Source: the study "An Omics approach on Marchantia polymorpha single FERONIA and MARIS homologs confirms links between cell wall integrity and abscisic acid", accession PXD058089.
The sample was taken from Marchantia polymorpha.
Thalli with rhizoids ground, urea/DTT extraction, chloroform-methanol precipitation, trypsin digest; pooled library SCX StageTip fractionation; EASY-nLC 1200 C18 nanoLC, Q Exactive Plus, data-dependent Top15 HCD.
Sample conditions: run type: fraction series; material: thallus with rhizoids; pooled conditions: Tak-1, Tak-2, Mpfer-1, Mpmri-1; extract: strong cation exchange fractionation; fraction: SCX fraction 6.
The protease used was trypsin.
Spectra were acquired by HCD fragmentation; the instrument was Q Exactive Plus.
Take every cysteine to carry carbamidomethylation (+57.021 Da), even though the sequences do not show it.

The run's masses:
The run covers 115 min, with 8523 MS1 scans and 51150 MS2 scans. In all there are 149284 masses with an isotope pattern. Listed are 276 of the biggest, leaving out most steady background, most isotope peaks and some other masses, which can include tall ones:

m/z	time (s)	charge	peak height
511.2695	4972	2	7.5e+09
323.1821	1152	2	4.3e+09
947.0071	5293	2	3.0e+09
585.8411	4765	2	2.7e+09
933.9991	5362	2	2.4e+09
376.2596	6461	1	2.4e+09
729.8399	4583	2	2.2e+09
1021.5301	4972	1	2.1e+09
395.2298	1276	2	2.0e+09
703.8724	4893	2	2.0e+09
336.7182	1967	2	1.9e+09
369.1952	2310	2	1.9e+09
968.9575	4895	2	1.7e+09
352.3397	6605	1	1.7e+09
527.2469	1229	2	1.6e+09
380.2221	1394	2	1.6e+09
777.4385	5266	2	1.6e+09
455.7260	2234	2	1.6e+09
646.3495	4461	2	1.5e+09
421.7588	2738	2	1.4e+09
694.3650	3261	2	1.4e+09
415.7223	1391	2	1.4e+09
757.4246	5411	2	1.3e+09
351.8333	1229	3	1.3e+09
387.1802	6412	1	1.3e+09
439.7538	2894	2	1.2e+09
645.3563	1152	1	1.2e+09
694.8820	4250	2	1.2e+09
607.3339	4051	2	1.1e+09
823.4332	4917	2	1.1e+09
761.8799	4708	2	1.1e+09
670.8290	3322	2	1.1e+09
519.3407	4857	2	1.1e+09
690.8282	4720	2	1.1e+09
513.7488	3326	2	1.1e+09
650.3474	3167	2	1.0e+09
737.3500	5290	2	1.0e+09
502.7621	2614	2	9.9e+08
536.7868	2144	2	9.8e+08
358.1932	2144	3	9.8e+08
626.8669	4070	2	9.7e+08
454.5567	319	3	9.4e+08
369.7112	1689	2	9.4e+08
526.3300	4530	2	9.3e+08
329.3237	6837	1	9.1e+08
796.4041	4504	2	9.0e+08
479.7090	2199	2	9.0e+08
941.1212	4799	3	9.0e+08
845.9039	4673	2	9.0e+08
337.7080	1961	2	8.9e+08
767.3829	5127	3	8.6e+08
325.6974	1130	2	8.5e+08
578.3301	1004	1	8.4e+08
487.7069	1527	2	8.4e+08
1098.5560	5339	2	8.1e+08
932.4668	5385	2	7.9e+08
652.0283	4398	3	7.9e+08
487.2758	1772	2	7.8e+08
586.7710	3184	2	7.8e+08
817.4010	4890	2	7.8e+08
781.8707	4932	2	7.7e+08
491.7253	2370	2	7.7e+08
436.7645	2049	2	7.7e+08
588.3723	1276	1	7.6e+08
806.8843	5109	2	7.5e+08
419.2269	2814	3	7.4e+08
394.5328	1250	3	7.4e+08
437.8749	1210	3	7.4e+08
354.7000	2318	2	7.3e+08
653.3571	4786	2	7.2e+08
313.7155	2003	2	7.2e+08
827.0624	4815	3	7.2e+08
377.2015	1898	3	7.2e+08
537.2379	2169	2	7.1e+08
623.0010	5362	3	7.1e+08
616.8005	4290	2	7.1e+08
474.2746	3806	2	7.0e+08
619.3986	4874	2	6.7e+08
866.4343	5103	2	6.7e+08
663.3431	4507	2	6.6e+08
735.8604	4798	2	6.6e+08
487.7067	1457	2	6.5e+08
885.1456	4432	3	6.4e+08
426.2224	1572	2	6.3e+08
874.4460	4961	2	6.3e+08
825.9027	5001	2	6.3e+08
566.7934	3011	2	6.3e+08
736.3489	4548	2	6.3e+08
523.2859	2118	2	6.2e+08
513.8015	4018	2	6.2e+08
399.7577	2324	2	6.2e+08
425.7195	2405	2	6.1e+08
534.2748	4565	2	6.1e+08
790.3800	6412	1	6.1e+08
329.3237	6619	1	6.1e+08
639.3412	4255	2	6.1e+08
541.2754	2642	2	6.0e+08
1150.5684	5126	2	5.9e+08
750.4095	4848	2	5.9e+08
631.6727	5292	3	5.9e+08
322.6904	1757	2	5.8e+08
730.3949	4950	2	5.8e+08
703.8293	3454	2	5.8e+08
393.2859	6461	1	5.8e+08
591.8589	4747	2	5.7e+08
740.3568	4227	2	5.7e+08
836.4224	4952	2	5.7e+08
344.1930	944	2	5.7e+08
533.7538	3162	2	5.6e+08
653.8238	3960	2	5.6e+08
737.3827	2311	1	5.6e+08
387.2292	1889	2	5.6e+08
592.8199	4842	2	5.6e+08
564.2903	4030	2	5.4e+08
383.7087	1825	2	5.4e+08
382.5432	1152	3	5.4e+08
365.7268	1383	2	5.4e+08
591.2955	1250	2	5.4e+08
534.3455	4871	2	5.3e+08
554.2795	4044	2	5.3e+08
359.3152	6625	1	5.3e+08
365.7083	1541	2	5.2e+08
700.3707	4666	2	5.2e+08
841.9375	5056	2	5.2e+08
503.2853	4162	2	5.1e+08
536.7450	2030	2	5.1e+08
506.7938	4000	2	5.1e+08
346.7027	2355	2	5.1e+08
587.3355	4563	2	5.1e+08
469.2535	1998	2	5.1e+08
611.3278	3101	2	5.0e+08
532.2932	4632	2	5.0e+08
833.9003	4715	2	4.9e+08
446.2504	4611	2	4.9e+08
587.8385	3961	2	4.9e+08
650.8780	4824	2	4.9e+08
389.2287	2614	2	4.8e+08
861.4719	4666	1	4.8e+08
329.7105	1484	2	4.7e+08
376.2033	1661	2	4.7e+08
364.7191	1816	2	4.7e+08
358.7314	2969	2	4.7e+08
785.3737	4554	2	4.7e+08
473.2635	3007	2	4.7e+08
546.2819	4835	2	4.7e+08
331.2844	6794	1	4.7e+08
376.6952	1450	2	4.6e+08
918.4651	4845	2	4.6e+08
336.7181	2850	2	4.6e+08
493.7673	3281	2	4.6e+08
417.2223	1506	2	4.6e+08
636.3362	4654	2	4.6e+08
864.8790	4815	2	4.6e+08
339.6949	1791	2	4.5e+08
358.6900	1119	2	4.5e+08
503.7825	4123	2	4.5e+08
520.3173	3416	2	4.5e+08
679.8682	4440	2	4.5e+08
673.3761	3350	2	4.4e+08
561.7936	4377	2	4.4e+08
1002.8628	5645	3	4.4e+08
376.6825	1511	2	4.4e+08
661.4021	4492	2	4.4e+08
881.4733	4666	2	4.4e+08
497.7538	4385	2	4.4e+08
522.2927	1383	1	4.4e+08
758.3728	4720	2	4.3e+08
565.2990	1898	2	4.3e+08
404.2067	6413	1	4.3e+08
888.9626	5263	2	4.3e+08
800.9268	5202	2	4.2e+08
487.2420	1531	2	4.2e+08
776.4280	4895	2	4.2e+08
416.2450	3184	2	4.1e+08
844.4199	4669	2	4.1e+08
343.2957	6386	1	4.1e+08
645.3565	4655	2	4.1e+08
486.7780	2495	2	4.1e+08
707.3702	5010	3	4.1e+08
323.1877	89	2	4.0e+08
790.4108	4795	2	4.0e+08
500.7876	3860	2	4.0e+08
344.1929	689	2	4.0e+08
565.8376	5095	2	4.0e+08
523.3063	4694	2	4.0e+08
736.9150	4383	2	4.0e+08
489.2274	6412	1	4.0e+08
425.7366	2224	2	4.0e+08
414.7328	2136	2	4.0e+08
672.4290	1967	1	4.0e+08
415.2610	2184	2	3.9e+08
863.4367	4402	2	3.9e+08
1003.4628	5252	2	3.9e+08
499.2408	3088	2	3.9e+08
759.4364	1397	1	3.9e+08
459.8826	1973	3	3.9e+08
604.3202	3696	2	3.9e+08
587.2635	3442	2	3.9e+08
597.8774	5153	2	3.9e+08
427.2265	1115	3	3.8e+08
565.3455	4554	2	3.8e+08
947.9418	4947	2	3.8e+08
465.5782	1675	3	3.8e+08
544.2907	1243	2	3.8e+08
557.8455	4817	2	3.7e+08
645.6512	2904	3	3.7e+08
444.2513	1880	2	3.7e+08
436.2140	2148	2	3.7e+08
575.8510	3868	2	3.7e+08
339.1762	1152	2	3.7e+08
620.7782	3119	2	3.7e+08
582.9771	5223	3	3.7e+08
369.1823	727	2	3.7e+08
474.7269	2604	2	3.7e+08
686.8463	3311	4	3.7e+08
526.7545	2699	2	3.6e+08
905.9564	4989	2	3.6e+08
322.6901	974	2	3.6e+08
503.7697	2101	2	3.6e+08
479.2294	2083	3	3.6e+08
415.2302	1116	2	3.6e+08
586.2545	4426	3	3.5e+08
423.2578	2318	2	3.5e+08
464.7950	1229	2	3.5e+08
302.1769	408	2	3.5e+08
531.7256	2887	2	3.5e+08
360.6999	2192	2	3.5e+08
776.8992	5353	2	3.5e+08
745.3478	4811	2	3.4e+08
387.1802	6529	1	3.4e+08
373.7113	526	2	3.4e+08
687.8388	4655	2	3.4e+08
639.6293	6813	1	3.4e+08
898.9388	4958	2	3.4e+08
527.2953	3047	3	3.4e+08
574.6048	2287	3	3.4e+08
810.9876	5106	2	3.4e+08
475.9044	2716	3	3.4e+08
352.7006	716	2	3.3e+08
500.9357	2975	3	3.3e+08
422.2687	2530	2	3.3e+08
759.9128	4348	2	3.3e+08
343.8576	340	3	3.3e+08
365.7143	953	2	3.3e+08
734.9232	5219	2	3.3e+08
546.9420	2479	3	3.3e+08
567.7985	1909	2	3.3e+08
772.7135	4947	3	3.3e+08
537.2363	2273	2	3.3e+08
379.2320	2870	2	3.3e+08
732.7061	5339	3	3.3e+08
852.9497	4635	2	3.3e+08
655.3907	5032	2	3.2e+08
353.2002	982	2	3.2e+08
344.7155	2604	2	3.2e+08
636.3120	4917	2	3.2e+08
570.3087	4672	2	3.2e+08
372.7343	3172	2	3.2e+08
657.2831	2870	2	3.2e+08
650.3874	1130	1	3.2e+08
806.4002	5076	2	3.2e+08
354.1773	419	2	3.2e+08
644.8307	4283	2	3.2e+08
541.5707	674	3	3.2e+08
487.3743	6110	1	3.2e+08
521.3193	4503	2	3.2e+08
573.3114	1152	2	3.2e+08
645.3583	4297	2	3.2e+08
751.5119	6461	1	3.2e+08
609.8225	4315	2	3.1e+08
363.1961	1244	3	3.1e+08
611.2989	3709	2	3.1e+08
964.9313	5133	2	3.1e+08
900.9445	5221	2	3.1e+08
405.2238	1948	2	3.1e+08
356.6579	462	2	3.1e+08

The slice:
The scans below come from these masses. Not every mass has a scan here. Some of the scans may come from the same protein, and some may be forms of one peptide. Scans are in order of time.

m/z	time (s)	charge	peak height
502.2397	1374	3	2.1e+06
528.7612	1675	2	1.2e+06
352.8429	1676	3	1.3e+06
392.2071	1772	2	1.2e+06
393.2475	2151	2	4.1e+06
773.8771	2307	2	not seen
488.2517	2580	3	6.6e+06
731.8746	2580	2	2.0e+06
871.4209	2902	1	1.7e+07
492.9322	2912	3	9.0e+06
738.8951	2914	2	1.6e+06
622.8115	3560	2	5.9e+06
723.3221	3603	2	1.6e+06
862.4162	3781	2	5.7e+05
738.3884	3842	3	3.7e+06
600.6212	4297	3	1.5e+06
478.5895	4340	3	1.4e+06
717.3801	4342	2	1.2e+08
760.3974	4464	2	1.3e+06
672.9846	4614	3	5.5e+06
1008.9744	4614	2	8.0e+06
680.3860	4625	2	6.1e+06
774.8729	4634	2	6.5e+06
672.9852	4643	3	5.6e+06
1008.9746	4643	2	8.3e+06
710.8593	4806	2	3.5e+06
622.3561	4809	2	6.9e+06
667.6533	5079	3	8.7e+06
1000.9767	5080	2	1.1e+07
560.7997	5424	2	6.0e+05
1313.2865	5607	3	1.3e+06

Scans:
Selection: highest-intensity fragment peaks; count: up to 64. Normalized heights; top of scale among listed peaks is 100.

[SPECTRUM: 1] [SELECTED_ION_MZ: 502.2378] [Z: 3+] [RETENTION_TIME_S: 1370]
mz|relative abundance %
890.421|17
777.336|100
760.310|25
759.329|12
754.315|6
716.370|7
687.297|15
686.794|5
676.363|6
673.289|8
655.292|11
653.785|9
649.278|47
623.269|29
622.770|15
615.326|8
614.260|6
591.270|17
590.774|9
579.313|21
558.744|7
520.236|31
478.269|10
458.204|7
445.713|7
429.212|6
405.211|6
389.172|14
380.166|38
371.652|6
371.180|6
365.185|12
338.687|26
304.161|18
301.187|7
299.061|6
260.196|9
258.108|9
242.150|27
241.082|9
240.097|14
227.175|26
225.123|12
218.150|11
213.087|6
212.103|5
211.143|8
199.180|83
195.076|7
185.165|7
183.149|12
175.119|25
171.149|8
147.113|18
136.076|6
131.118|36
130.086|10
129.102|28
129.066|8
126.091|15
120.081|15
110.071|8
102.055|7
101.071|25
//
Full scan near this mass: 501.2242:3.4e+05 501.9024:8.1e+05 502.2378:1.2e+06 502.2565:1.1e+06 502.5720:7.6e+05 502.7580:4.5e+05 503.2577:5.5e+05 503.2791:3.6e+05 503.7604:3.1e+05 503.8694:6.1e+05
Putative peptide: LQQECETHIM(+15.99)AK isolated at M+1
Probability correct: 99%
Source protein: Cullin-4 (Mp_1g07340, A0AAF6AMI5)
Marked peaks: y10-NH3^2 at 623.269; y1-H2O at 129.102; b2 at 242.150; Imm-Q at 101.071; y1 at 147.113; y11-NH3^2 at 687.297; y10-H2O^2 at 622.770; b2-NH3 at 225.123; y3 at 365.185; y2 at 218.150; y1-NH3 at 130.086; y4 at 478.269; Imm-H at 110.071; y5 at 615.326; Imm-E at 102.055; y3-CH4SO at 301.187; y6 at 716.370; y9-H2O^2 at 558.744

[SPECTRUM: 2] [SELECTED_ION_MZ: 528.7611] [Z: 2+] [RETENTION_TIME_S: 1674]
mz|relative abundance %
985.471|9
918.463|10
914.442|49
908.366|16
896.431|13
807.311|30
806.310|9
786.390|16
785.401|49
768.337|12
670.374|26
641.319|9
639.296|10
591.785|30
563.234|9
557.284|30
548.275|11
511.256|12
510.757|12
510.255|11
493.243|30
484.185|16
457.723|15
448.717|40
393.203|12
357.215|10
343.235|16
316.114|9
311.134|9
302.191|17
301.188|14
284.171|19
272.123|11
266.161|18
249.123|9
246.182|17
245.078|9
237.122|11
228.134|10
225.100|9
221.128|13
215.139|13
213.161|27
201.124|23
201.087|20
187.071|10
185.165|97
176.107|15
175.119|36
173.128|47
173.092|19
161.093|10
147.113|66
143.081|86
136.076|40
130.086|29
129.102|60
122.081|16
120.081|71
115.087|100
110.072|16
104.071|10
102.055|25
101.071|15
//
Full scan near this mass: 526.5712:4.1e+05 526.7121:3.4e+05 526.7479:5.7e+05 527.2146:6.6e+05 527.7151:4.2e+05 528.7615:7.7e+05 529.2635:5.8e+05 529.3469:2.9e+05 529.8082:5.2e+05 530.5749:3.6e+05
Putative peptide: AAEDLCLHK
Probability correct: 99%
Source protein: Cullin-4 (Mp_1g07340, A0AAF6AMI5)
Marked peaks: a2 at 115.087; b2 at 143.081; y1 at 147.113; y1-H2O at 129.102; y6 at 785.401; y7 at 914.442; y7-H2O^2 at 448.717; y8^2 at 493.243; y4 at 557.284; y1-NH3 at 130.086; y5 at 670.374; Imm-E at 102.055; y2 at 284.171; y2-H2O at 266.161; Imm-H at 110.072; y7^2 at 457.723; y7-H2O at 896.431; y6^2 at 393.203; b3 at 272.123; y8 at 985.471; AED internal at 316.114

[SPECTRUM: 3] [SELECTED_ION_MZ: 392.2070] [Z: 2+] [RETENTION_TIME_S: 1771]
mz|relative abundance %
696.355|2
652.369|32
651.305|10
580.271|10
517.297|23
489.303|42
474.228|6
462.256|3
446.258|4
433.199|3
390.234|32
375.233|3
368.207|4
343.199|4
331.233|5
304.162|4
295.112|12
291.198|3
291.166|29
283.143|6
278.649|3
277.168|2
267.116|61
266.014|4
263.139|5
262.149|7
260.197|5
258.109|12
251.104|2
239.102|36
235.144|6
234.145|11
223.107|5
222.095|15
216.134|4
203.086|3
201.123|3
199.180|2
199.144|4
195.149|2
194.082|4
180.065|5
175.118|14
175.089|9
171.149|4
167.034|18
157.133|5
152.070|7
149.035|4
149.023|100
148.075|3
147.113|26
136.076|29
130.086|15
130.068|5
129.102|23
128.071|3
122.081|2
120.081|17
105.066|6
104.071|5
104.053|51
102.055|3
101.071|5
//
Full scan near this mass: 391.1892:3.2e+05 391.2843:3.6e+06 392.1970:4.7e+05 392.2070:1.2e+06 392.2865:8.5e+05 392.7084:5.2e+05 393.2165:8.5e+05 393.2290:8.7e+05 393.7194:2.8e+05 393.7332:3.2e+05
Putative peptide: MYVVGSK
Probability correct: 99%
Source protein: Uncharacterized protein (AXG93_1712s1590, A0A176VYV2)
Marked peaks: a2 at 267.116; Imm-M at 104.053; y5 at 489.303; y4 at 390.234; y6 at 652.369; Imm-Y at 136.076; y3 at 291.166; y1 at 147.113; y1-H2O at 129.102; y1-NH3 at 130.086; b2 at 295.112; y2 at 234.145; YV-CO internal at 235.144; YV internal at 263.139; y2-H2O at 216.134; VVGS internal at 343.199; VV-CO internal at 171.149; VV internal at 199.144

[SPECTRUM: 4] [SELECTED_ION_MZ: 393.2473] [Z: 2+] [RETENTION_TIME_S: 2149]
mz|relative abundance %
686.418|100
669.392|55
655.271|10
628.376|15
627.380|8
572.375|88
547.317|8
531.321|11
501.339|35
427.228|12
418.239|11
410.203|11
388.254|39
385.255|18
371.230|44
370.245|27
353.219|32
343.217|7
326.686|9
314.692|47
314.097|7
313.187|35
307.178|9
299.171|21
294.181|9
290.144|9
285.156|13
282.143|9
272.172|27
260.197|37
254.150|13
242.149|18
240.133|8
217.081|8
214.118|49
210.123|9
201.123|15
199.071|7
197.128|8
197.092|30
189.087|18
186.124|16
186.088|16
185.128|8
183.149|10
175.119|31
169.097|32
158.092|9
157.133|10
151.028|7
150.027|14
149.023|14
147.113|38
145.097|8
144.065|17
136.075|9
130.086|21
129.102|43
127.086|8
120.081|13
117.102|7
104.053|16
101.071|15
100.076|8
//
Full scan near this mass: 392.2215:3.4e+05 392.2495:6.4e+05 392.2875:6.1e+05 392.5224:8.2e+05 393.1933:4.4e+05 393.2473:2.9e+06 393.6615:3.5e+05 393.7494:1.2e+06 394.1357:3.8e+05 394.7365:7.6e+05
Putative peptide: VNAIQLK
Probability correct: 99%
Source protein: Cullin-4 (Mp_1g07340, A0AAF6AMI5)
Marked peaks: y6 at 686.418; y5 at 572.375; y6-NH3 at 669.392; b2 at 214.118; y3-NH3 at 371.230; y1-H2O at 129.102; y3 at 388.254; y1 at 147.113; y2 at 260.197; AIQ internal at 313.187; y4 at 501.339; b2-NH3 at 197.092; y3-H2O at 370.245; NAI internal at 299.171; y1-NH3 at 130.086; IQ internal at 242.149; NA internal at 186.088; a2 at 186.124; Imm-Q at 101.071; b3 at 285.156; NAIQ internal at 427.228; AI-CO internal at 157.133; NA-CO internal at 158.092; AI internal at 185.128

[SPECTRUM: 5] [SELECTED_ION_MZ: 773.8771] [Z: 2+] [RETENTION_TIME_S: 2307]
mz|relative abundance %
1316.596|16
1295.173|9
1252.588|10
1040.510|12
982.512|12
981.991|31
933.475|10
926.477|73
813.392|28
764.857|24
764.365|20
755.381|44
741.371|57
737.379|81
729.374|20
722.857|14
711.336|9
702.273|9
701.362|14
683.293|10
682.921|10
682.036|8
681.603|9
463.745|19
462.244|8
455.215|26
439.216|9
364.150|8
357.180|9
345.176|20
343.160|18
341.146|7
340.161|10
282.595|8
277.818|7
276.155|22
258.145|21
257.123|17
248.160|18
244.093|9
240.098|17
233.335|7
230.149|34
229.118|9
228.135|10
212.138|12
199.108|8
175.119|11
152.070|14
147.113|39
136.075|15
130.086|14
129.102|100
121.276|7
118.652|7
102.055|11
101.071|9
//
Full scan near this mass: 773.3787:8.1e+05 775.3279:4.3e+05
Putative peptide: none found

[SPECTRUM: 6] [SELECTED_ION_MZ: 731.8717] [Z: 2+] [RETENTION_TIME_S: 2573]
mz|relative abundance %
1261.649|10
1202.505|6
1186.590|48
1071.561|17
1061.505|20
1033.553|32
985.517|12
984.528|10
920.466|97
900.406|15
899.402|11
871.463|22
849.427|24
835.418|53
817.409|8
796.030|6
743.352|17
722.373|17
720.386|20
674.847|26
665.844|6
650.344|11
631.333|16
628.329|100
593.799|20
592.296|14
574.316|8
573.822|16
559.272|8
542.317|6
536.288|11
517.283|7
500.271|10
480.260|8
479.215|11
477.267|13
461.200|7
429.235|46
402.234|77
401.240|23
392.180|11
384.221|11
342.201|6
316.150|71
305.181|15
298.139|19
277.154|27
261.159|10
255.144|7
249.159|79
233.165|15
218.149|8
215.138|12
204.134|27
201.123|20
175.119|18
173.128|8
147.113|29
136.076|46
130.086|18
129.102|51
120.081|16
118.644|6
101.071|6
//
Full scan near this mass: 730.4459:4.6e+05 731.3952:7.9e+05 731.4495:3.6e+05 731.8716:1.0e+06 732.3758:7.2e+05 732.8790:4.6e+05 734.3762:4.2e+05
Putative peptide: YIDSLKDPEPTGK
Probability correct: 99%
Source protein: fructose-bisphosphatase (AXG93_2015s1180, A0A176W444)
Marked peaks: y6 at 628.329; a2 at 249.159; y4 at 402.234; IDS internal at 316.150; b7 at 835.418; y1-H2O at 129.102; y11 at 1186.590; Imm-Y at 136.076; IDSL internal at 429.235; y1 at 147.113; y2 at 204.134; b2 at 277.154; y11^2 at 593.799; SL internal at 201.123; b9 at 1061.505; b6 at 720.386; IDS-H2O internal at 298.139; y1-NH3 at 130.086; y10 at 1071.561; y7 at 743.352; y3 at 305.181; b5 at 592.296; y12^2 at 650.344; b3 at 392.180; b4 at 479.215; y4-H2O at 384.221; y10^2 at 536.288; y9 at 984.528; SL-CO internal at 173.128; b7-H2O at 817.409; b4-H2O at 461.200

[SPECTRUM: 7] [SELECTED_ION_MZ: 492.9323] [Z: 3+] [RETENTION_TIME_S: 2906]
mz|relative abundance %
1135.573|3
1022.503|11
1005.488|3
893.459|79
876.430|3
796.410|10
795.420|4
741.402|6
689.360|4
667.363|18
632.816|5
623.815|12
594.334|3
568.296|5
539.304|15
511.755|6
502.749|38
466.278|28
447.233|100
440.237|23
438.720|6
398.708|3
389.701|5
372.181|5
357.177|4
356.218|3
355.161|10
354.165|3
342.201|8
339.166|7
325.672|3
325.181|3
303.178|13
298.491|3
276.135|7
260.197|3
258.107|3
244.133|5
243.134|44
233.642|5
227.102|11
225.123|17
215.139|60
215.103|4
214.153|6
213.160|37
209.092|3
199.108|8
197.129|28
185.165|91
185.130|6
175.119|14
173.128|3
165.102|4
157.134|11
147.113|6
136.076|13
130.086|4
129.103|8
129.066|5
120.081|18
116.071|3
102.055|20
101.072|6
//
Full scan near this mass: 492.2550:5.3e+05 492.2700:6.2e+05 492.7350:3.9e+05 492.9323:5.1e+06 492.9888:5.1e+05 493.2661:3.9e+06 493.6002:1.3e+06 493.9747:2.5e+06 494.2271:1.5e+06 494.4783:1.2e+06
Putative peptide: VLEIEPEQVHQR
Probability correct: 99%
Source protein: fructose-bisphosphatase (AXG93_2015s1180, A0A176W444)
Marked peaks: y7^2 at 447.233; a2 at 185.165; y7 at 893.459; LE-CO internal at 215.139; LE internal at 243.134; y8-H2O^2 at 502.749; b2 at 213.160; y3 at 440.237; Imm-E at 102.055; y5 at 667.363; LE-H2O internal at 225.123; y4 at 539.304; y1 at 175.119; y2 at 303.178; y10-H2O^2 at 623.815; EP internal at 227.102; y8 at 1022.503; PEQ internal at 355.161; y6 at 796.410; EP-CO internal at 199.108; b3 at 342.201; EQV-H2O internal at 339.166; y8^2 at 511.755; y7-NH3^2 at 438.720; Imm-Q at 101.072; y10^2 at 632.816; y6-H2O^2 at 389.701; y9^2 at 568.296; y11^2 at 689.360; EQV internal at 357.177; y7-NH3 at 876.430; LEI internal at 356.218; EP-H2O internal at 209.092; EQ internal at 258.107; y6^2 at 398.708; y5-NH3^2 at 325.672

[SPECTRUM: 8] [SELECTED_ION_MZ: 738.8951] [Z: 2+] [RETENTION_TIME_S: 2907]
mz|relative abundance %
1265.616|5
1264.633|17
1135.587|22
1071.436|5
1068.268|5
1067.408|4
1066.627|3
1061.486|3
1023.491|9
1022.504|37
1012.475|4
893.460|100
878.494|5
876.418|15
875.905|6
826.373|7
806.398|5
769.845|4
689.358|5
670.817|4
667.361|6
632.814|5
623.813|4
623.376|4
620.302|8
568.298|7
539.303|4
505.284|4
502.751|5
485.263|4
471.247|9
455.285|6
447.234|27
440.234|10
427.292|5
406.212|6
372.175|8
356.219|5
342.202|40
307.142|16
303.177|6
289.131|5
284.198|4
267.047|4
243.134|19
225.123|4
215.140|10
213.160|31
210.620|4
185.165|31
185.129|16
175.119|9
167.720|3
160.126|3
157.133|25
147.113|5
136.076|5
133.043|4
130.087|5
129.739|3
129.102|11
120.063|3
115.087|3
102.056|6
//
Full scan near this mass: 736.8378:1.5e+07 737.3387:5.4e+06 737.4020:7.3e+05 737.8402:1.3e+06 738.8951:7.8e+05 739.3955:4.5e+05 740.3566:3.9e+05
Same neutral mass as scan 7, at another charge and at about the same time. Recurring here: scan 7's y4, y5, y7, y7^2, y8, y9^2, y10^2 and y11^2.
Putative peptide: VLEIEPEQVHQR
Probability correct: 99%
Source protein: fructose-bisphosphatase (AXG93_2015s1180, A0A176W444)
Marked peaks: y7 at 893.460; b3 at 342.202; y8 at 1022.504; a2 at 185.165; b2 at 213.160; y7^2 at 447.234; y9 at 1135.587; LE internal at 243.134; y10 at 1264.633; LE-CO internal at 215.140; y3 at 440.234; y1 at 175.119; EIE internal at 372.175; y9^2 at 568.298; y2 at 303.177; y5 at 667.361; Imm-E at 102.056; b4 at 455.285; y10^2 at 632.814; LEI internal at 356.219; y11^2 at 689.358; y8-H2O^2 at 502.751; a4 at 427.292; LE-H2O internal at 225.123; y4 at 539.303; LEIE internal at 485.263; y10-H2O^2 at 623.813

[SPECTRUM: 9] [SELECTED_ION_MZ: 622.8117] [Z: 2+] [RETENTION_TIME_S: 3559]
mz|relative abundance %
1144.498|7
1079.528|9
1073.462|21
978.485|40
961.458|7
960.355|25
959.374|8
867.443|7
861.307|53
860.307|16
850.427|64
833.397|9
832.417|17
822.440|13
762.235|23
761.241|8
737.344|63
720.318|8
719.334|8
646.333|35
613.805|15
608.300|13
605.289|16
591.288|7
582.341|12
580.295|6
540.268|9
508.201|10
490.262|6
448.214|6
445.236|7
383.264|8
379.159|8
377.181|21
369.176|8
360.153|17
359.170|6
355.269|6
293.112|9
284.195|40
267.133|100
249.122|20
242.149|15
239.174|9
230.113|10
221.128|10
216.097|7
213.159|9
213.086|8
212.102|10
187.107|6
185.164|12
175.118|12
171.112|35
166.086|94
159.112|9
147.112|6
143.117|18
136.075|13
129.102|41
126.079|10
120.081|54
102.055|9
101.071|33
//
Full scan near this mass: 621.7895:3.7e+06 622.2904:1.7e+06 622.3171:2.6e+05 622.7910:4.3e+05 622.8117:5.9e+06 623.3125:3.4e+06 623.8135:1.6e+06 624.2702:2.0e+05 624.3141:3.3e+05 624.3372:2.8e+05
Putative peptide: KTSQYEIQTF
Probability correct: 99%
Source protein: fructose-bisphosphatase (AXG93_2015s1180, A0A176W444)
Marked peaks: y2 at 267.133; y1 at 166.086; b7 at 850.427; b6 at 737.344; Imm-F at 120.081; b8 at 978.485; Imm-Q at 101.071; y3-H2O at 377.181; y2-H2O at 249.122; b7-H2O at 832.417; IQ internal at 242.149; p-H2O^2 at 613.805; Imm-Y at 136.075; b5 at 608.300; QT internal at 230.113; SQYE internal at 508.201; QT-H2O internal at 212.102; YE internal at 293.112; Imm-E at 102.055; b7-NH3 at 833.397; b9^2 at 540.268; b9 at 1079.528; b6^2 at 369.176; b6-H2O at 719.334; SQY internal at 379.159; b6-NH3 at 720.318; b4 at 445.236; SQ internal at 216.097; b8-NH3 at 961.458; y4-H2O at 490.262

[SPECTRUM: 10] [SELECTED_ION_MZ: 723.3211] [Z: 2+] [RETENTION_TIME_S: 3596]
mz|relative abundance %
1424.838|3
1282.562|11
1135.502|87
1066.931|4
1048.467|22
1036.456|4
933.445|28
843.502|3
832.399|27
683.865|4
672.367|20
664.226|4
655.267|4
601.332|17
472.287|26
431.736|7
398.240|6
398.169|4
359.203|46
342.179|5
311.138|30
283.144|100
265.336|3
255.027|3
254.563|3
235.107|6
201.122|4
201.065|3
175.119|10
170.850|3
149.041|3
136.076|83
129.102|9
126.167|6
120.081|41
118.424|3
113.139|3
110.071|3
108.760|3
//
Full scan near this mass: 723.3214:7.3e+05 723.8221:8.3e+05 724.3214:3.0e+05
Putative peptide: YFSDTCAELPSR
Probability correct: 99%
Source protein: Peptidase A1 domain-containing protein (AXG93_2022s1110, A0A176VXM8)
Marked peaks: a2 at 283.144; y10 at 1135.502; Imm-Y at 136.076; y3 at 359.203; Imm-F at 120.081; b2 at 311.138; y8 at 933.445; y7 at 832.399; y4 at 472.287; y9 at 1048.467; y6 at 672.367; y5 at 601.332; y11 at 1282.562; y1 at 175.119; FS internal at 235.107; y3-NH3 at 342.179; b3 at 398.169

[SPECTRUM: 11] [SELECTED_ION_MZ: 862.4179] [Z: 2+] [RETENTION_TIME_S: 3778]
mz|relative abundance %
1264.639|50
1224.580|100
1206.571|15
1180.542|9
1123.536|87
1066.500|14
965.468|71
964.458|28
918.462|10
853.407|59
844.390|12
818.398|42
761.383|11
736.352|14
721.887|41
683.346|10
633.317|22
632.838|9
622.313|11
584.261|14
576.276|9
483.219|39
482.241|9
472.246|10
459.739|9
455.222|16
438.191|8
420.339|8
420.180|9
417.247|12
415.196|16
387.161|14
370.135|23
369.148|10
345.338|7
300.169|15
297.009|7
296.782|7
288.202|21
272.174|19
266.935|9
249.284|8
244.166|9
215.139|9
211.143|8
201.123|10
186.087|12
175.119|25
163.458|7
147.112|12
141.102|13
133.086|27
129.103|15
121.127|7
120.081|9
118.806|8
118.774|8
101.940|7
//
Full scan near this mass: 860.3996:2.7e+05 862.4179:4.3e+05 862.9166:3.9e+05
Putative peptide: QGSNITGTFGQSEELR
Probability correct: 99%
Source protein: Inositol hexakisphosphate and diphosphoinositol-pentakisphosphate kinase (AXG93_2139s1140, A0A176WLQ8)
Marked peaks: y11 at 1224.580; y10 at 1123.536; y8 at 965.468; p-H2O^2 at 853.407; y7 at 818.398; b5-NH3 at 483.219; y1 at 175.119; b4-NH3 at 370.135; y5 at 633.317; y2 at 288.202; y11-H2O at 1206.571; b6-NH3 at 584.261; b4 at 387.161; y3 at 417.247; b2 at 186.087; y6 at 761.383; b4-H2O at 369.148; b5-H2O at 482.241; Imm-F at 120.081; IT internal at 215.139

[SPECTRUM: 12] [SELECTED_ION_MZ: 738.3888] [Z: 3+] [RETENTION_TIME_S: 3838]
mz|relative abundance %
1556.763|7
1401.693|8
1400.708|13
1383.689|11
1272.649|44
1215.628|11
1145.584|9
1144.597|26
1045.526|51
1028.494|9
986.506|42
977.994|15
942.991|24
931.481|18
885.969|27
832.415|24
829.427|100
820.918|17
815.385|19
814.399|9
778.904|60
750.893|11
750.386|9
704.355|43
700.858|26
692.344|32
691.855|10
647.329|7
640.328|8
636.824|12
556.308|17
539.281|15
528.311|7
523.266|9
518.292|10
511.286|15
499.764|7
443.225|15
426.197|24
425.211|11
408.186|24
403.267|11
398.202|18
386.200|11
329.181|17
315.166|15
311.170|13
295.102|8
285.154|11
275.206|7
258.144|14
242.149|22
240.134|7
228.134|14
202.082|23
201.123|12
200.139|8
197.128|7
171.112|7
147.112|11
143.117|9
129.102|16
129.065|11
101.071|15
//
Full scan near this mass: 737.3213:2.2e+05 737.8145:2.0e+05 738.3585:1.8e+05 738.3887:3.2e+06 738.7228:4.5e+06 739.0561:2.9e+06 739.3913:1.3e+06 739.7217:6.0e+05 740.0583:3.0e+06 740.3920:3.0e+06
Putative peptide: AGISNLTGVQGAVNVQGEDQKK
Probability correct: 99%
Source protein: fructose-bisphosphatase (AXG93_2015s1180, A0A176W444)
Marked peaks: y16^2 at 829.427; y15^2 at 778.904; y9 at 1045.526; y12 at 1272.649; y6 at 704.355; y19^2 at 986.506; y13-NH3^2 at 692.344; y17^2 at 885.969; y13^2 at 700.858; y10 at 1144.597; y18^2 at 942.991; b5-NH3 at 426.197; y7 at 832.415; SN internal at 202.082; b3 at 242.149; y7-NH3 at 815.385; y8 at 931.481; y16-NH3^2 at 820.918; b4 at 329.181; b6 at 556.308; y1-H2O at 129.102; b6-NH3 at 539.281; y19-NH3^2 at 977.994; y5-H2O^2 at 315.166; a2 at 101.071; b5 at 443.225; NL internal at 228.134; GIS internal at 258.144; y13 at 1400.708; b4-H2O at 311.170; IS internal at 201.123; y12^2 at 636.824; y1 at 147.112; y3 at 403.267; y11 at 1215.628; y14^2 iso1 at 750.893; y13-NH3 at 1383.689; NLTG internal at 386.200; b5-H2O at 425.211; b2 at 129.065; GVQ internal at 285.154; y13-H2O^2 at 691.855; y4 at 518.292; GI-CO internal at 143.117; y9^2 at 523.266; y9-NH3 at 1028.494; y14^2 at 750.386; y7-H2O at 814.399; NL-CO internal at 200.139; b7-NH3 at 640.328; y2 at 275.206; a6 at 528.311; GI internal at 171.112; GIS-H2O internal at 240.134; y5 at 647.329

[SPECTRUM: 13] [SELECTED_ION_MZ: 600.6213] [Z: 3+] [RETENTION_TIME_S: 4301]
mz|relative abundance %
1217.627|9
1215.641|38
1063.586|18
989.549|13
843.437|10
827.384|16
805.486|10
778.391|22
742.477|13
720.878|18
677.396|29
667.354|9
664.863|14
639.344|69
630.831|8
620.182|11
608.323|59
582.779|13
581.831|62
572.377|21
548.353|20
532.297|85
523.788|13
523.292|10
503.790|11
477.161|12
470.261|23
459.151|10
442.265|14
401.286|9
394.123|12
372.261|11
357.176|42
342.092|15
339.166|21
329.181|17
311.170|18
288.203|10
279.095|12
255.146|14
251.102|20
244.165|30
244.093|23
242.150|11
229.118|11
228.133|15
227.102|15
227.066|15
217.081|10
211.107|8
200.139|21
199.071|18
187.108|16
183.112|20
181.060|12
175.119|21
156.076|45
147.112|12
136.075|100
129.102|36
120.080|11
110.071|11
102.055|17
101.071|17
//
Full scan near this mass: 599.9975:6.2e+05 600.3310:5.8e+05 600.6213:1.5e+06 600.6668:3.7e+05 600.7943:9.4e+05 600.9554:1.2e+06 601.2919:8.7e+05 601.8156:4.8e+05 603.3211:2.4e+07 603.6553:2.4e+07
Putative peptide: EDDYDVGSNKEFLLR
Probability correct: 99%
Source protein: Uncharacterized protein (AXG93_1712s1590, A0A176VYV2)
Marked peaks: Imm-Y at 136.075; y9^2 at 532.297; y11^2 at 639.344; y10^2 at 581.831; y5 at 677.396; y13^2 at 778.391; y1 at 175.119; y4 at 548.353; DY-CO internal at 251.102; y9 at 1063.586; y12^2 at 720.878; a1 at 102.055; y14-NH3^2 at 827.384; b2-H2O at 227.066; b3-H2O at 342.092; y9-NH3^2 at 523.788; y8-NH3 at 989.549; DY internal at 279.095; DDY internal at 394.123; Imm-F at 120.080; b5-H2O at 620.182; y8^2 at 503.790; y9-H2O^2 at 523.292; y6 at 805.486; y2 at 288.203; a2 at 217.081; y3 at 401.286; y11-NH3^2 at 630.831

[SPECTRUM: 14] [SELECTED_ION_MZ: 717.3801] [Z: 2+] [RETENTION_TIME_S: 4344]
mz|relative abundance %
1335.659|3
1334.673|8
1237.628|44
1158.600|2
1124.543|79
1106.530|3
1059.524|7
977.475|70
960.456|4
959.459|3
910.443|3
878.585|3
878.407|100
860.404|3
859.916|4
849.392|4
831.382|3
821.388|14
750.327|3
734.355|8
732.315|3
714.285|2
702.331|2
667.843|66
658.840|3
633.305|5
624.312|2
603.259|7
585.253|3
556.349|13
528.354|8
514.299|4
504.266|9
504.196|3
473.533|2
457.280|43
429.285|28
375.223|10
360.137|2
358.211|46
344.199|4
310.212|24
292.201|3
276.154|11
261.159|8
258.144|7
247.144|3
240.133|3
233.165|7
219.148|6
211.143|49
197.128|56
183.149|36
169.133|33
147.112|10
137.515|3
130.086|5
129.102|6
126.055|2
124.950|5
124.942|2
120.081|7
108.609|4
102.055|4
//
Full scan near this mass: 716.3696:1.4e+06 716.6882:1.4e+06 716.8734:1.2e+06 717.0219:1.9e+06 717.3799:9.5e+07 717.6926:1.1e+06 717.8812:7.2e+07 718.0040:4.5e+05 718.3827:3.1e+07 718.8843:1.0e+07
Putative peptide: VPLFVGSTEEVEK
Probability correct: 99%
Source protein: fructose-bisphosphatase (AXG93_2015s1180, A0A176W444)
Marked peaks: y8 at 878.407; y10 at 1124.543; y9 at 977.475; y12^2 at 667.843; b2 at 197.128; PL internal at 211.143; PLF internal at 358.211; y11 at 1237.628; b4 at 457.280; PL-CO internal at 183.149; a2 at 169.133; a4 at 429.285; b3 at 310.212; y7 at 821.388; b5 at 556.349; y2 at 276.154; y1 at 147.112; y3 at 375.223; y4 at 504.266; y12 at 1334.673; y6 at 734.355; a5 at 528.354; LF internal at 261.159; LF-CO internal at 233.165; b10 at 1059.524; y2-H2O at 258.144; Imm-F at 120.081; FV-CO internal at 219.148; y1-H2O at 129.102; y1-NH3 at 130.086; y5 at 633.305; y9-NH3 at 960.456; Imm-E at 102.055; PLFVG internal at 514.299; FV internal at 247.144; b3-H2O at 292.201; y9-H2O at 959.459; y12-H2O^2 at 658.840; y10-H2O at 1106.530; y8-H2O at 860.404; b11 at 1158.600; TEE internal at 360.137

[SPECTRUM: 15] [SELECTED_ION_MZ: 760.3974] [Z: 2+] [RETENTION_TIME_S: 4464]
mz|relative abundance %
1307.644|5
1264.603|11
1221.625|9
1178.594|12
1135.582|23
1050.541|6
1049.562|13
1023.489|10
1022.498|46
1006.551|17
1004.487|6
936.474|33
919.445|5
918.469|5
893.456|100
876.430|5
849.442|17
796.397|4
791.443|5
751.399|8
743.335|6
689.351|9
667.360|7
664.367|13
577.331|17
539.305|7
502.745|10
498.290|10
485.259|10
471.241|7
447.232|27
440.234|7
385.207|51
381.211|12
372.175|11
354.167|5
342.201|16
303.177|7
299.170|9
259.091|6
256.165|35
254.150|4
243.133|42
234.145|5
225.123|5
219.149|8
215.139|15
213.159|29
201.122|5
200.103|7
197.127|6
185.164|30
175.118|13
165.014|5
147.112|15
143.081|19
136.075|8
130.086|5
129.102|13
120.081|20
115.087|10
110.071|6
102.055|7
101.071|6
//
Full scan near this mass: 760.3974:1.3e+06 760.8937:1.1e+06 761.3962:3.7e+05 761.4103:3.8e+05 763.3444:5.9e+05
Compared with scan 8, the neutral mass is about 43.00 Da heavier. Recurring here: scan 8's y3, y4, y5, y7, y7^2, y8, y9 and y11^2. Moved by the same mass: that scan's b2 to 256.165, b3 to 385.207, b4 to 498.290.
Putative peptide: (+43.01)-VLEIEPEQVHQR
Probability correct: 90%
Source protein: fructose-bisphosphatase (AXG93_2015s1180, A0A176W444)
Marked peaks: y7 at 893.456; b3 at 385.207; y8 at 1022.498; LE internal at 243.133; b2 at 256.165; y7^2 at 447.232; y9 at 1135.582; b1 at 143.081; LE-CO internal at 215.139; y1 at 175.118; EIE internal at 372.175; LEIE internal at 485.259; b4 at 498.290; y8-H2O^2 at 502.745; a1 at 115.087; y11^2 at 689.351; y2 at 303.177; y5 at 667.360; Imm-E at 102.055; y3 at 440.234; y4 at 539.305; y8-H2O at 1004.487; Imm-Q at 101.071; Imm-H at 110.071; y7-NH3 at 876.430; EIE-H2O internal at 354.167; LE-H2O internal at 225.123; y6 at 796.397

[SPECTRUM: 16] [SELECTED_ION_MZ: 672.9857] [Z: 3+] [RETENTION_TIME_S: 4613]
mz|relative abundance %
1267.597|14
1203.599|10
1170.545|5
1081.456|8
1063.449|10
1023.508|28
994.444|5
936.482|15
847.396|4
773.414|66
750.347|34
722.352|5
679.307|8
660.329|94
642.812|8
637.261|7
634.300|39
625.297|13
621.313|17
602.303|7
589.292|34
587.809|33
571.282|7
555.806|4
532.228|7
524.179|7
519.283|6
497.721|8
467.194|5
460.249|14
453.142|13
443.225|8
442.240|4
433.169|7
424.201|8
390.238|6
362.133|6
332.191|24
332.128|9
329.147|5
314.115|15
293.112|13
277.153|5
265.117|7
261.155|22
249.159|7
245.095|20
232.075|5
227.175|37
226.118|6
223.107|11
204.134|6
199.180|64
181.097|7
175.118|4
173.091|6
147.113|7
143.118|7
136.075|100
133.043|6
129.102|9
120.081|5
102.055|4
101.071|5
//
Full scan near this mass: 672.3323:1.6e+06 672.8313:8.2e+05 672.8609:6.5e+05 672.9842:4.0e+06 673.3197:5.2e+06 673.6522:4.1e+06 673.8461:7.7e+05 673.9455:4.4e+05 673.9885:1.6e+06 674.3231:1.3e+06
Putative peptide: LLYECAPM(+15.99)SYLAEQAGGK
Probability correct: 99%
Source protein: fructose-bisphosphatase (AXG93_2015s1180, A0A176W444)
Marked peaks: Imm-Y at 136.075; y7 at 660.329; y8 at 773.414; a2 at 199.180; y12^2 at 634.300; b2 at 227.175; y6 at 589.292; b6 at 750.347; y10 at 1023.508; y4 at 332.191; y3 at 261.155; PM(+15.99) internal at 245.095; PM(+15.99)S-H2O internal at 314.115; y9 at 936.482; y12 at 1267.597; y5 at 460.249; YEC internal at 453.142; y12-H2O^2 at 625.297; YE internal at 293.112; b9-H2O at 1063.449; y12-CH4SO at 1203.599; y1-H2O at 129.102; PM(+15.99)S internal at 332.128; b9 at 1081.456; y5-NH3 at 443.225; b5 at 679.307; y1 at 147.113; LY-CO internal at 249.159; y12-CH4SO^2 at 602.303; YE-CO internal at 265.117; y6-H2O at 571.282; YECA internal at 524.179; Imm-C(cam) at 133.043; b3 at 390.238; b4 at 519.283; y2 at 204.134; CA internal at 232.075; Imm-Q at 101.071; b8 at 994.444; a6 at 722.352; AEQ internal at 329.147; LY internal at 277.153; y11 at 1170.545; Imm-E at 102.055; b7 at 847.396

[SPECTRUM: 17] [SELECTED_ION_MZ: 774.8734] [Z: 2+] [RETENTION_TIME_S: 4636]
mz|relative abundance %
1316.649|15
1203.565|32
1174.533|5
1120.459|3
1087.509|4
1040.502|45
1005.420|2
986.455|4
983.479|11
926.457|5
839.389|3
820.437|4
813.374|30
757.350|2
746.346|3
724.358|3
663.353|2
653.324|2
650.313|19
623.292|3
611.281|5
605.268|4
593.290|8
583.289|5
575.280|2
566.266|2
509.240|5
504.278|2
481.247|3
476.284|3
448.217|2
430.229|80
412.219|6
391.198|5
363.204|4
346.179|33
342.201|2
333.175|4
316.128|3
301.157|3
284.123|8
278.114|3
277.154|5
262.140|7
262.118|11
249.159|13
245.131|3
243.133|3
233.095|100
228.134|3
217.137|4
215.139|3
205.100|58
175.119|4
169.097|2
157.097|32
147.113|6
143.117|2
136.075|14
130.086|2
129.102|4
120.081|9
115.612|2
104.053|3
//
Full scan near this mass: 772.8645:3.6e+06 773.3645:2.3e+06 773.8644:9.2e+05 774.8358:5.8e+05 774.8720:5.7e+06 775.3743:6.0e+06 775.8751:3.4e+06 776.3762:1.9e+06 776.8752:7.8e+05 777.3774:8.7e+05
Putative peptide: TMLYGGIYGYPADK
Probability correct: 99%
Source protein: fructose-bisphosphatase (AXG93_2015s1180, A0A176W444)
Marked peaks: b2 at 233.095; y4 at 430.229; a2 at 205.100; y10 at 1040.502; b3 at 346.179; y11 at 1203.565; y7 at 813.374; y6 at 650.313; y12 at 1316.649; Imm-Y at 136.075; LY-CO internal at 249.159; y9 at 983.479; y5 at 593.290; PAD internal at 284.123; y2 at 262.140; y4-H2O at 412.219; y1 at 147.113; y8 at 926.457; LYGG internal at 391.198; b4 at 509.240; LY internal at 277.154; y1-H2O at 129.102; y3 at 333.175; b6-H2O at 605.268; ML-CO internal at 217.137; y13^2 at 724.358; GGI internal at 228.134; Imm-M at 104.053; ML internal at 245.131; YGG internal at 278.114; a4 at 481.247; b6 at 623.292; y1-NH3 at 130.086; b5 at 566.266; PA internal at 169.097; y5-H2O at 575.280

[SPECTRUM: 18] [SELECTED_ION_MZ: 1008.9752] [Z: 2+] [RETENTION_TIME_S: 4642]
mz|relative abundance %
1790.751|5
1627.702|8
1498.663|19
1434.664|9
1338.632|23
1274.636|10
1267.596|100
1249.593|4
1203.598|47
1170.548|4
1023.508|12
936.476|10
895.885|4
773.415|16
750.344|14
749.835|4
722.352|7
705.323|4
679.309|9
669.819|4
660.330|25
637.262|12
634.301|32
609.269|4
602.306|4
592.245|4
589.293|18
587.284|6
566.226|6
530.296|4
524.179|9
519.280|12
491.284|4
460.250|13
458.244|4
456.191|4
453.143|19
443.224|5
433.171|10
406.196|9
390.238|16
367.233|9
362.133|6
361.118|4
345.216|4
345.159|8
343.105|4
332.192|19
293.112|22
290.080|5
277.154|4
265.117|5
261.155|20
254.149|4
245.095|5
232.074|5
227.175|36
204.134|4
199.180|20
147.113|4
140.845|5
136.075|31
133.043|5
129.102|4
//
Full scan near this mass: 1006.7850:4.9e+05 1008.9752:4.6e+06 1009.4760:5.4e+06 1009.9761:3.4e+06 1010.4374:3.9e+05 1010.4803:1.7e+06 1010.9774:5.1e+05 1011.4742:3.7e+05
The same neutral mass as scan 16, in a different charge state and at about the same time. Recurring here: that scan's y6, y7, y8, y9, y10, y11, y12 and y12^2.
Putative peptide: LLYECAPM(+15.99)SYLAEQAGGK
Probability correct: 99%
Source protein: fructose-bisphosphatase (AXG93_2015s1180, A0A176W444)
Marked peaks: y12 at 1267.596; y12-CH4SO at 1203.598; b2 at 227.175; y12^2 at 634.301; Imm-Y at 136.075; y7 at 660.330; y13 at 1338.632; YE internal at 293.112; a2 at 199.180; y3 at 261.155; y14 at 1498.663; YEC internal at 453.143; y4 at 332.192; y6 at 589.293; y8 at 773.415; b3 at 390.238; b6 at 750.344; y5 at 460.250; b4 at 519.280; y10 at 1023.508; y13-CH4SO at 1274.636; y9 at 936.476; YECA internal at 524.179; LYE internal at 406.196; b5 at 679.309; y14-CH4SO at 1434.664; y15 at 1627.702; a6 at 722.352; LYEC internal at 566.226; y5-NH3 at 443.224; CA internal at 232.074; Imm-C(cam) at 133.043; YE-CO internal at 265.117; EC internal at 290.080; PM(+15.99) internal at 245.095; y13^2 at 669.819; ECA-H2O internal at 343.105; LY internal at 277.154; y16^2 at 895.885; a4 at 491.284; y12-H2O at 1249.593; y1 at 147.113; y12-CH4SO^2 at 602.306; y2 at 204.134; y14^2 at 749.835; y11 at 1170.548; ECA internal at 361.118; y1-H2O at 129.102

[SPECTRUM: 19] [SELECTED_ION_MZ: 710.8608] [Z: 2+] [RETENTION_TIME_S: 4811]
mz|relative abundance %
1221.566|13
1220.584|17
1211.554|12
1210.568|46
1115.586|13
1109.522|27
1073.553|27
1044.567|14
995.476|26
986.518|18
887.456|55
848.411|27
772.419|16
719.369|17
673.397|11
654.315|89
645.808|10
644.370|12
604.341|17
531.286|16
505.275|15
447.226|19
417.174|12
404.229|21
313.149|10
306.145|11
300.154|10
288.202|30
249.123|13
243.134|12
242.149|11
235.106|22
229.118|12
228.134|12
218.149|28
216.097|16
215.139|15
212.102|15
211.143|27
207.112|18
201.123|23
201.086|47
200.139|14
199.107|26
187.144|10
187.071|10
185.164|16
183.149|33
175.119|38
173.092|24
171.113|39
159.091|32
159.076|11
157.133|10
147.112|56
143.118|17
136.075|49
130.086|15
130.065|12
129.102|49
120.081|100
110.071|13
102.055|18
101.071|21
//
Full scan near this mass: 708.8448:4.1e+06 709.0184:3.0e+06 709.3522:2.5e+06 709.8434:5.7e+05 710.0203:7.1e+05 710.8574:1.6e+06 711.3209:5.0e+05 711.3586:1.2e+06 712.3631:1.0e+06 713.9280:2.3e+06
Putative peptide: LPTNFEDVTWAK
Probability correct: 99%
Source protein: Cullin-4 (Mp_1g07340, A0AAF6AMI5)
Marked peaks: Imm-F at 120.081; y11^2 at 654.315; y1 at 147.112; y1-H2O at 129.102; y10 at 1210.568; PT-CO internal at 171.113; a2 at 183.149; Imm-W at 159.091; y2 at 218.149; y9 at 1109.522; y7 at 848.411; b2 at 211.143; y8 at 995.476; PT internal at 199.107; y2-NH3 at 201.123; y3 at 404.229; Imm-E at 102.055; y6 at 719.369; y5 at 604.341; TN internal at 216.097; y1-NH3 at 130.086; y4 at 505.275; y2-H2O at 200.139; PTN internal at 313.149

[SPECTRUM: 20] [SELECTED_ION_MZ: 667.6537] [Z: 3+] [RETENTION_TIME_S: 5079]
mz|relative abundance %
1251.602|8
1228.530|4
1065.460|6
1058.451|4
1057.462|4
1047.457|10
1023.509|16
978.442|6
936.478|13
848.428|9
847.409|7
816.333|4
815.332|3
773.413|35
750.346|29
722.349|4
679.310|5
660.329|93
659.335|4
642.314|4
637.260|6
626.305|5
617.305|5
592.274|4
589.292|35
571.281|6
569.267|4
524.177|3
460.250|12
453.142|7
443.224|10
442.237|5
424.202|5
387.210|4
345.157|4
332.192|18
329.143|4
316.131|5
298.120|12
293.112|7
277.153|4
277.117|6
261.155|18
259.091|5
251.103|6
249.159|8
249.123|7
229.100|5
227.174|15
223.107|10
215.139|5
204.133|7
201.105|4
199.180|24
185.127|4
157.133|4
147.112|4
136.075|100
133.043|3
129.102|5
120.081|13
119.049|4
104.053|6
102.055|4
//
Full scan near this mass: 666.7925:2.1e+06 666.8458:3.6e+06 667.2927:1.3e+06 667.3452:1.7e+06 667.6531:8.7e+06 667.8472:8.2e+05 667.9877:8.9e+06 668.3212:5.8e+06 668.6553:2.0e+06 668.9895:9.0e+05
Relative to scan 16, the neutral mass is about 16.00 Da lighter. The peaks in common include that scan's y3, y4, y5, y6, y7, y8, y9 and y10. Shifted by that mass, divided by the ion's charge: scan 16's b8 to 978.442, y12 to 1251.602, y12^2 to 626.305.
Putative peptide: LLYECAPMSYLAEQAGGK
Probability correct: 99%
Source protein: fructose-bisphosphatase (AXG93_2015s1180, A0A176W444)
Marked peaks: Imm-Y at 136.075; y7 at 660.329; y8 at 773.413; y6 at 589.292; b6 at 750.346; a2 at 199.180; y4 at 332.192; y3 at 261.155; y10 at 1023.509; b2 at 227.174; y9 at 936.478; y5 at 460.250; PMS-H2O internal at 298.120; b9-H2O at 1047.457; SY-CO internal at 223.107; y5-NH3 at 443.224; LY-CO internal at 249.159; y12 at 1251.602; YEC internal at 453.142; YE internal at 293.112; y2 at 204.133; y6-H2O at 571.281; Imm-M at 104.053; SY internal at 251.103; b8 at 978.442; PMS internal at 316.131; y1-H2O at 129.102; y12^2 at 626.305; PM internal at 229.100; y12-H2O^2 at 617.305; b5 at 679.310; LA-CO internal at 157.133; PM-CO internal at 201.105; y1 at 147.112; a6 at 722.349; y8^2 at 387.210; AEQ internal at 329.143; LA internal at 185.127; LY internal at 277.153; y11-NH3^2 at 569.267; PMSYL internal at 592.274; b10 at 1228.530; y7-H2O at 642.314; Imm-E at 102.055; YECA internal at 524.177; Imm-C(cam) at 133.043

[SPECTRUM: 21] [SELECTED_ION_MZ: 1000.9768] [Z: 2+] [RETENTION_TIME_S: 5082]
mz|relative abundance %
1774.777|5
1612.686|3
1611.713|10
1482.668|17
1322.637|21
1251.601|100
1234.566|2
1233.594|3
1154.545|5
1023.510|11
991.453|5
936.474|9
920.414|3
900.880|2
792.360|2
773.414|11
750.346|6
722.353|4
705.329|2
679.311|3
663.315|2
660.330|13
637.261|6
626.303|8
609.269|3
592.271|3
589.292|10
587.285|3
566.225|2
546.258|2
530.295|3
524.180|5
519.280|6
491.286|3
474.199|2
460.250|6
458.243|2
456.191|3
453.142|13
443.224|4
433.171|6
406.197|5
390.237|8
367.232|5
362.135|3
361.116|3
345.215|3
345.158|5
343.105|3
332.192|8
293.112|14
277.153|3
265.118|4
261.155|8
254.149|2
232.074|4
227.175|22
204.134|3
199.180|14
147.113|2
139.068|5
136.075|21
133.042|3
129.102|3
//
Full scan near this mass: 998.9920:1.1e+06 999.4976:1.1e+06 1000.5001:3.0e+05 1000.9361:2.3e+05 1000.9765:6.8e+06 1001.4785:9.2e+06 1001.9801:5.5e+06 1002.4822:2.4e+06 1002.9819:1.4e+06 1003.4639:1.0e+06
Same neutral mass as scan 20, at another charge and at about the same time. Shared peaks include that scan's y5, y6, y7, y8, y9, y10, y12 and y12^2.
Putative peptide: LLYECAPMSYLAEQAGGK
Probability correct: 99%
Source protein: fructose-bisphosphatase (AXG93_2015s1180, A0A176W444)
Marked peaks: y12 at 1251.601; b2 at 227.175; y13 at 1322.637; Imm-Y at 136.075; y14 at 1482.668; a2 at 199.180; YE internal at 293.112; y7 at 660.330; YEC internal at 453.142; y8 at 773.414; y10 at 1023.510; y6 at 589.292; y15 at 1611.713; y9 at 936.474; y4 at 332.192; y12^2 at 626.303; b3 at 390.237; y3 at 261.155; y5 at 460.250; b6 at 750.346; b4 at 519.280; YECA internal at 524.180; LYE internal at 406.197; y16 at 1774.777; y11 at 1154.545; CA internal at 232.074; y5-NH3 at 443.224; YE-CO internal at 265.118; a6 at 722.353; y2 at 204.134; Imm-C(cam) at 133.042; ECA internal at 361.116; b5 at 679.311; y12-H2O at 1233.594; y1-H2O at 129.102; LY internal at 277.153; ECA-H2O internal at 343.105; a4 at 491.286; PMSYLA internal at 663.315; LYEC internal at 566.225; y12-NH3 at 1234.566; y1 at 147.113

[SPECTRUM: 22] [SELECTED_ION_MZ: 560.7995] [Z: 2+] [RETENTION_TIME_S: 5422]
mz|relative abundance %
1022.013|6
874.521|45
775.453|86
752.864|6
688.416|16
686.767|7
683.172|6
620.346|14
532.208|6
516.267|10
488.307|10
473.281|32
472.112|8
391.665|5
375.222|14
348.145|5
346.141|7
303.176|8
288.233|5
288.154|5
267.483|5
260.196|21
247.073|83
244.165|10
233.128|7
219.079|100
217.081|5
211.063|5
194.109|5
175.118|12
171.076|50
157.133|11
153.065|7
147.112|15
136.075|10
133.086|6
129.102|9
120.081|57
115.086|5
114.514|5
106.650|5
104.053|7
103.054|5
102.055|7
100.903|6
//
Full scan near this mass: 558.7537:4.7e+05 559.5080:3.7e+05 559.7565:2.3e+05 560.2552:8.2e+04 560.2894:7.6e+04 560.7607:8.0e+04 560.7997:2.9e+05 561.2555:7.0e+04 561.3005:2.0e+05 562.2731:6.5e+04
Putative peptide: DMVSSLLDLK
Probability correct: 99%
Source protein: Cullin-4 (Mp_1g07340, A0AAF6AMI5)
Marked peaks: a2 at 219.079; y7 at 775.453; b2 at 247.073; y8 at 874.521; y2 at 260.196; y6 at 688.416; y1 at 147.112; y3 at 375.222; y4 at 488.307; y1-H2O at 129.102; b3 at 346.141; Imm-M at 104.053; SSL internal at 288.154

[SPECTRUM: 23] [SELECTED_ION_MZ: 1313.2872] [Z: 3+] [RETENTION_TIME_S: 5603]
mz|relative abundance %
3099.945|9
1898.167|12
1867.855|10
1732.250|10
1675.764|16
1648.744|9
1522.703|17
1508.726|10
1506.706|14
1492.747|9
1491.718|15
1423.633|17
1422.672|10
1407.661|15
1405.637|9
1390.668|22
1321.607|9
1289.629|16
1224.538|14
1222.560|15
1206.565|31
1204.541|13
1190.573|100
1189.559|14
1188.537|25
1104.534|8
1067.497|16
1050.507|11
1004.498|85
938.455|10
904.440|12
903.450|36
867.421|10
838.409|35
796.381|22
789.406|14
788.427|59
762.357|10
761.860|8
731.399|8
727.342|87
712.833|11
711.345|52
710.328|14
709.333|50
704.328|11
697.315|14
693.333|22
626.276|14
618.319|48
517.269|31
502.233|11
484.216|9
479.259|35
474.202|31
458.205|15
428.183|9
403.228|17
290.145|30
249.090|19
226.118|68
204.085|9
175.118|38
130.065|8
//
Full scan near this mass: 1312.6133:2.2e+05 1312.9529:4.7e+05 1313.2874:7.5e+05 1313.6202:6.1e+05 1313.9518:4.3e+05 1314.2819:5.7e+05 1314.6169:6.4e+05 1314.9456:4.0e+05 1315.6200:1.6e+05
Putative peptide: no confident match

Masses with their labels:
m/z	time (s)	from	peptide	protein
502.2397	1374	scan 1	LQQECETHIM(+15.99)AK isolated at M+1	Cullin-4 (A0AAF6AMI5)
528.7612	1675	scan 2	AAEDLCLHK	Cullin-4 (A0AAF6AMI5)
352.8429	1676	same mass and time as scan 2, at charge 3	AAEDLCLHK	Cullin-4 (A0AAF6AMI5)
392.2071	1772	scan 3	MYVVGSK	Uncharacterized protein (A0A176VYV2)
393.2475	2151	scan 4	VNAIQLK	Cullin-4 (A0AAF6AMI5)
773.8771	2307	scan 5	unassigned	-
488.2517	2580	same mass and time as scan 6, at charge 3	YIDSLKDPEPTGK	fructose-bisphosphatase (A0A176W444)
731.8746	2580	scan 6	YIDSLKDPEPTGK	fructose-bisphosphatase (A0A176W444)
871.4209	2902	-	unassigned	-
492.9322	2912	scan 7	VLEIEPEQVHQR	fructose-bisphosphatase (A0A176W444)
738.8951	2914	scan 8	VLEIEPEQVHQR	fructose-bisphosphatase (A0A176W444)
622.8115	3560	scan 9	KTSQYEIQTF	fructose-bisphosphatase (A0A176W444)
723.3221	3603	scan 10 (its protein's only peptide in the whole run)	YFSDTCAELPSR	Peptidase A1 domain-containing protein (A0A176VXM8) (rests on one peptide)
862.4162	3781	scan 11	QGSNITGTFGQSEELR	Inositol hexakisphosphate and diphosphoinositol-pentakisphosphate kinase (A0A176WLQ8)
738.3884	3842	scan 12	AGISNLTGVQGAVNVQGEDQKK	fructose-bisphosphatase (A0A176W444)
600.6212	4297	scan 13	EDDYDVGSNKEFLLR	Uncharacterized protein (A0A176VYV2)
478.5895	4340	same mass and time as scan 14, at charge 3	VPLFVGSTEEVEK	fructose-bisphosphatase (A0A176W444)
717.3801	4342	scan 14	VPLFVGSTEEVEK	fructose-bisphosphatase (A0A176W444)
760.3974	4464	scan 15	(+43.01)-VLEIEPEQVHQR	fructose-bisphosphatase (A0A176W444)
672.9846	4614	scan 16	LLYECAPM(+15.99)SYLAEQAGGK	fructose-bisphosphatase (A0A176W444)
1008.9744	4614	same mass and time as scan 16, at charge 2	LLYECAPM(+15.99)SYLAEQAGGK	fructose-bisphosphatase (A0A176W444)
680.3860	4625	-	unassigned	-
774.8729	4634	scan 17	TMLYGGIYGYPADK	fructose-bisphosphatase (A0A176W444)
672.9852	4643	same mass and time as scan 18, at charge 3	LLYECAPM(+15.99)SYLAEQAGGK	fructose-bisphosphatase (A0A176W444)
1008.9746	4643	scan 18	LLYECAPM(+15.99)SYLAEQAGGK	fructose-bisphosphatase (A0A176W444)
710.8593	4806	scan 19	LPTNFEDVTWAK	Cullin-4 (A0AAF6AMI5)
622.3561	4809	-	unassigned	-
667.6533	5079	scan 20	LLYECAPMSYLAEQAGGK	fructose-bisphosphatase (A0A176W444)
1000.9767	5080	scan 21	LLYECAPMSYLAEQAGGK	fructose-bisphosphatase (A0A176W444)
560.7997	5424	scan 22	DMVSSLLDLK	Cullin-4 (A0AAF6AMI5)
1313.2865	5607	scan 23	unassigned	-

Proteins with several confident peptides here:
- Scans 1, 2, 4, 19 and 22: 5 peptides of Cullin-4 (Mp_1g07340, A0AAF6AMI5). These scans cover residues 106-117, 141-149, 158-169, 411-420 and 721-727 of its 811 residues.
- Scans 3 and 13: 2 peptides of Uncharacterized protein (AXG93_1712s1590, A0A176VYV2). These scans cover residues 49-63 and 368-374 of its 500 residues.
- Scans 6, 7, 8, 9, 12, 14, 15, 16, 17, 18, 20 and 21: 7 peptides of fructose-bisphosphatase (AXG93_2015s1180, A0A176W444). These scans cover residues 88-97, 135-156, 324-336, 353-366, 375-392 and 400-424 of its 431 residues.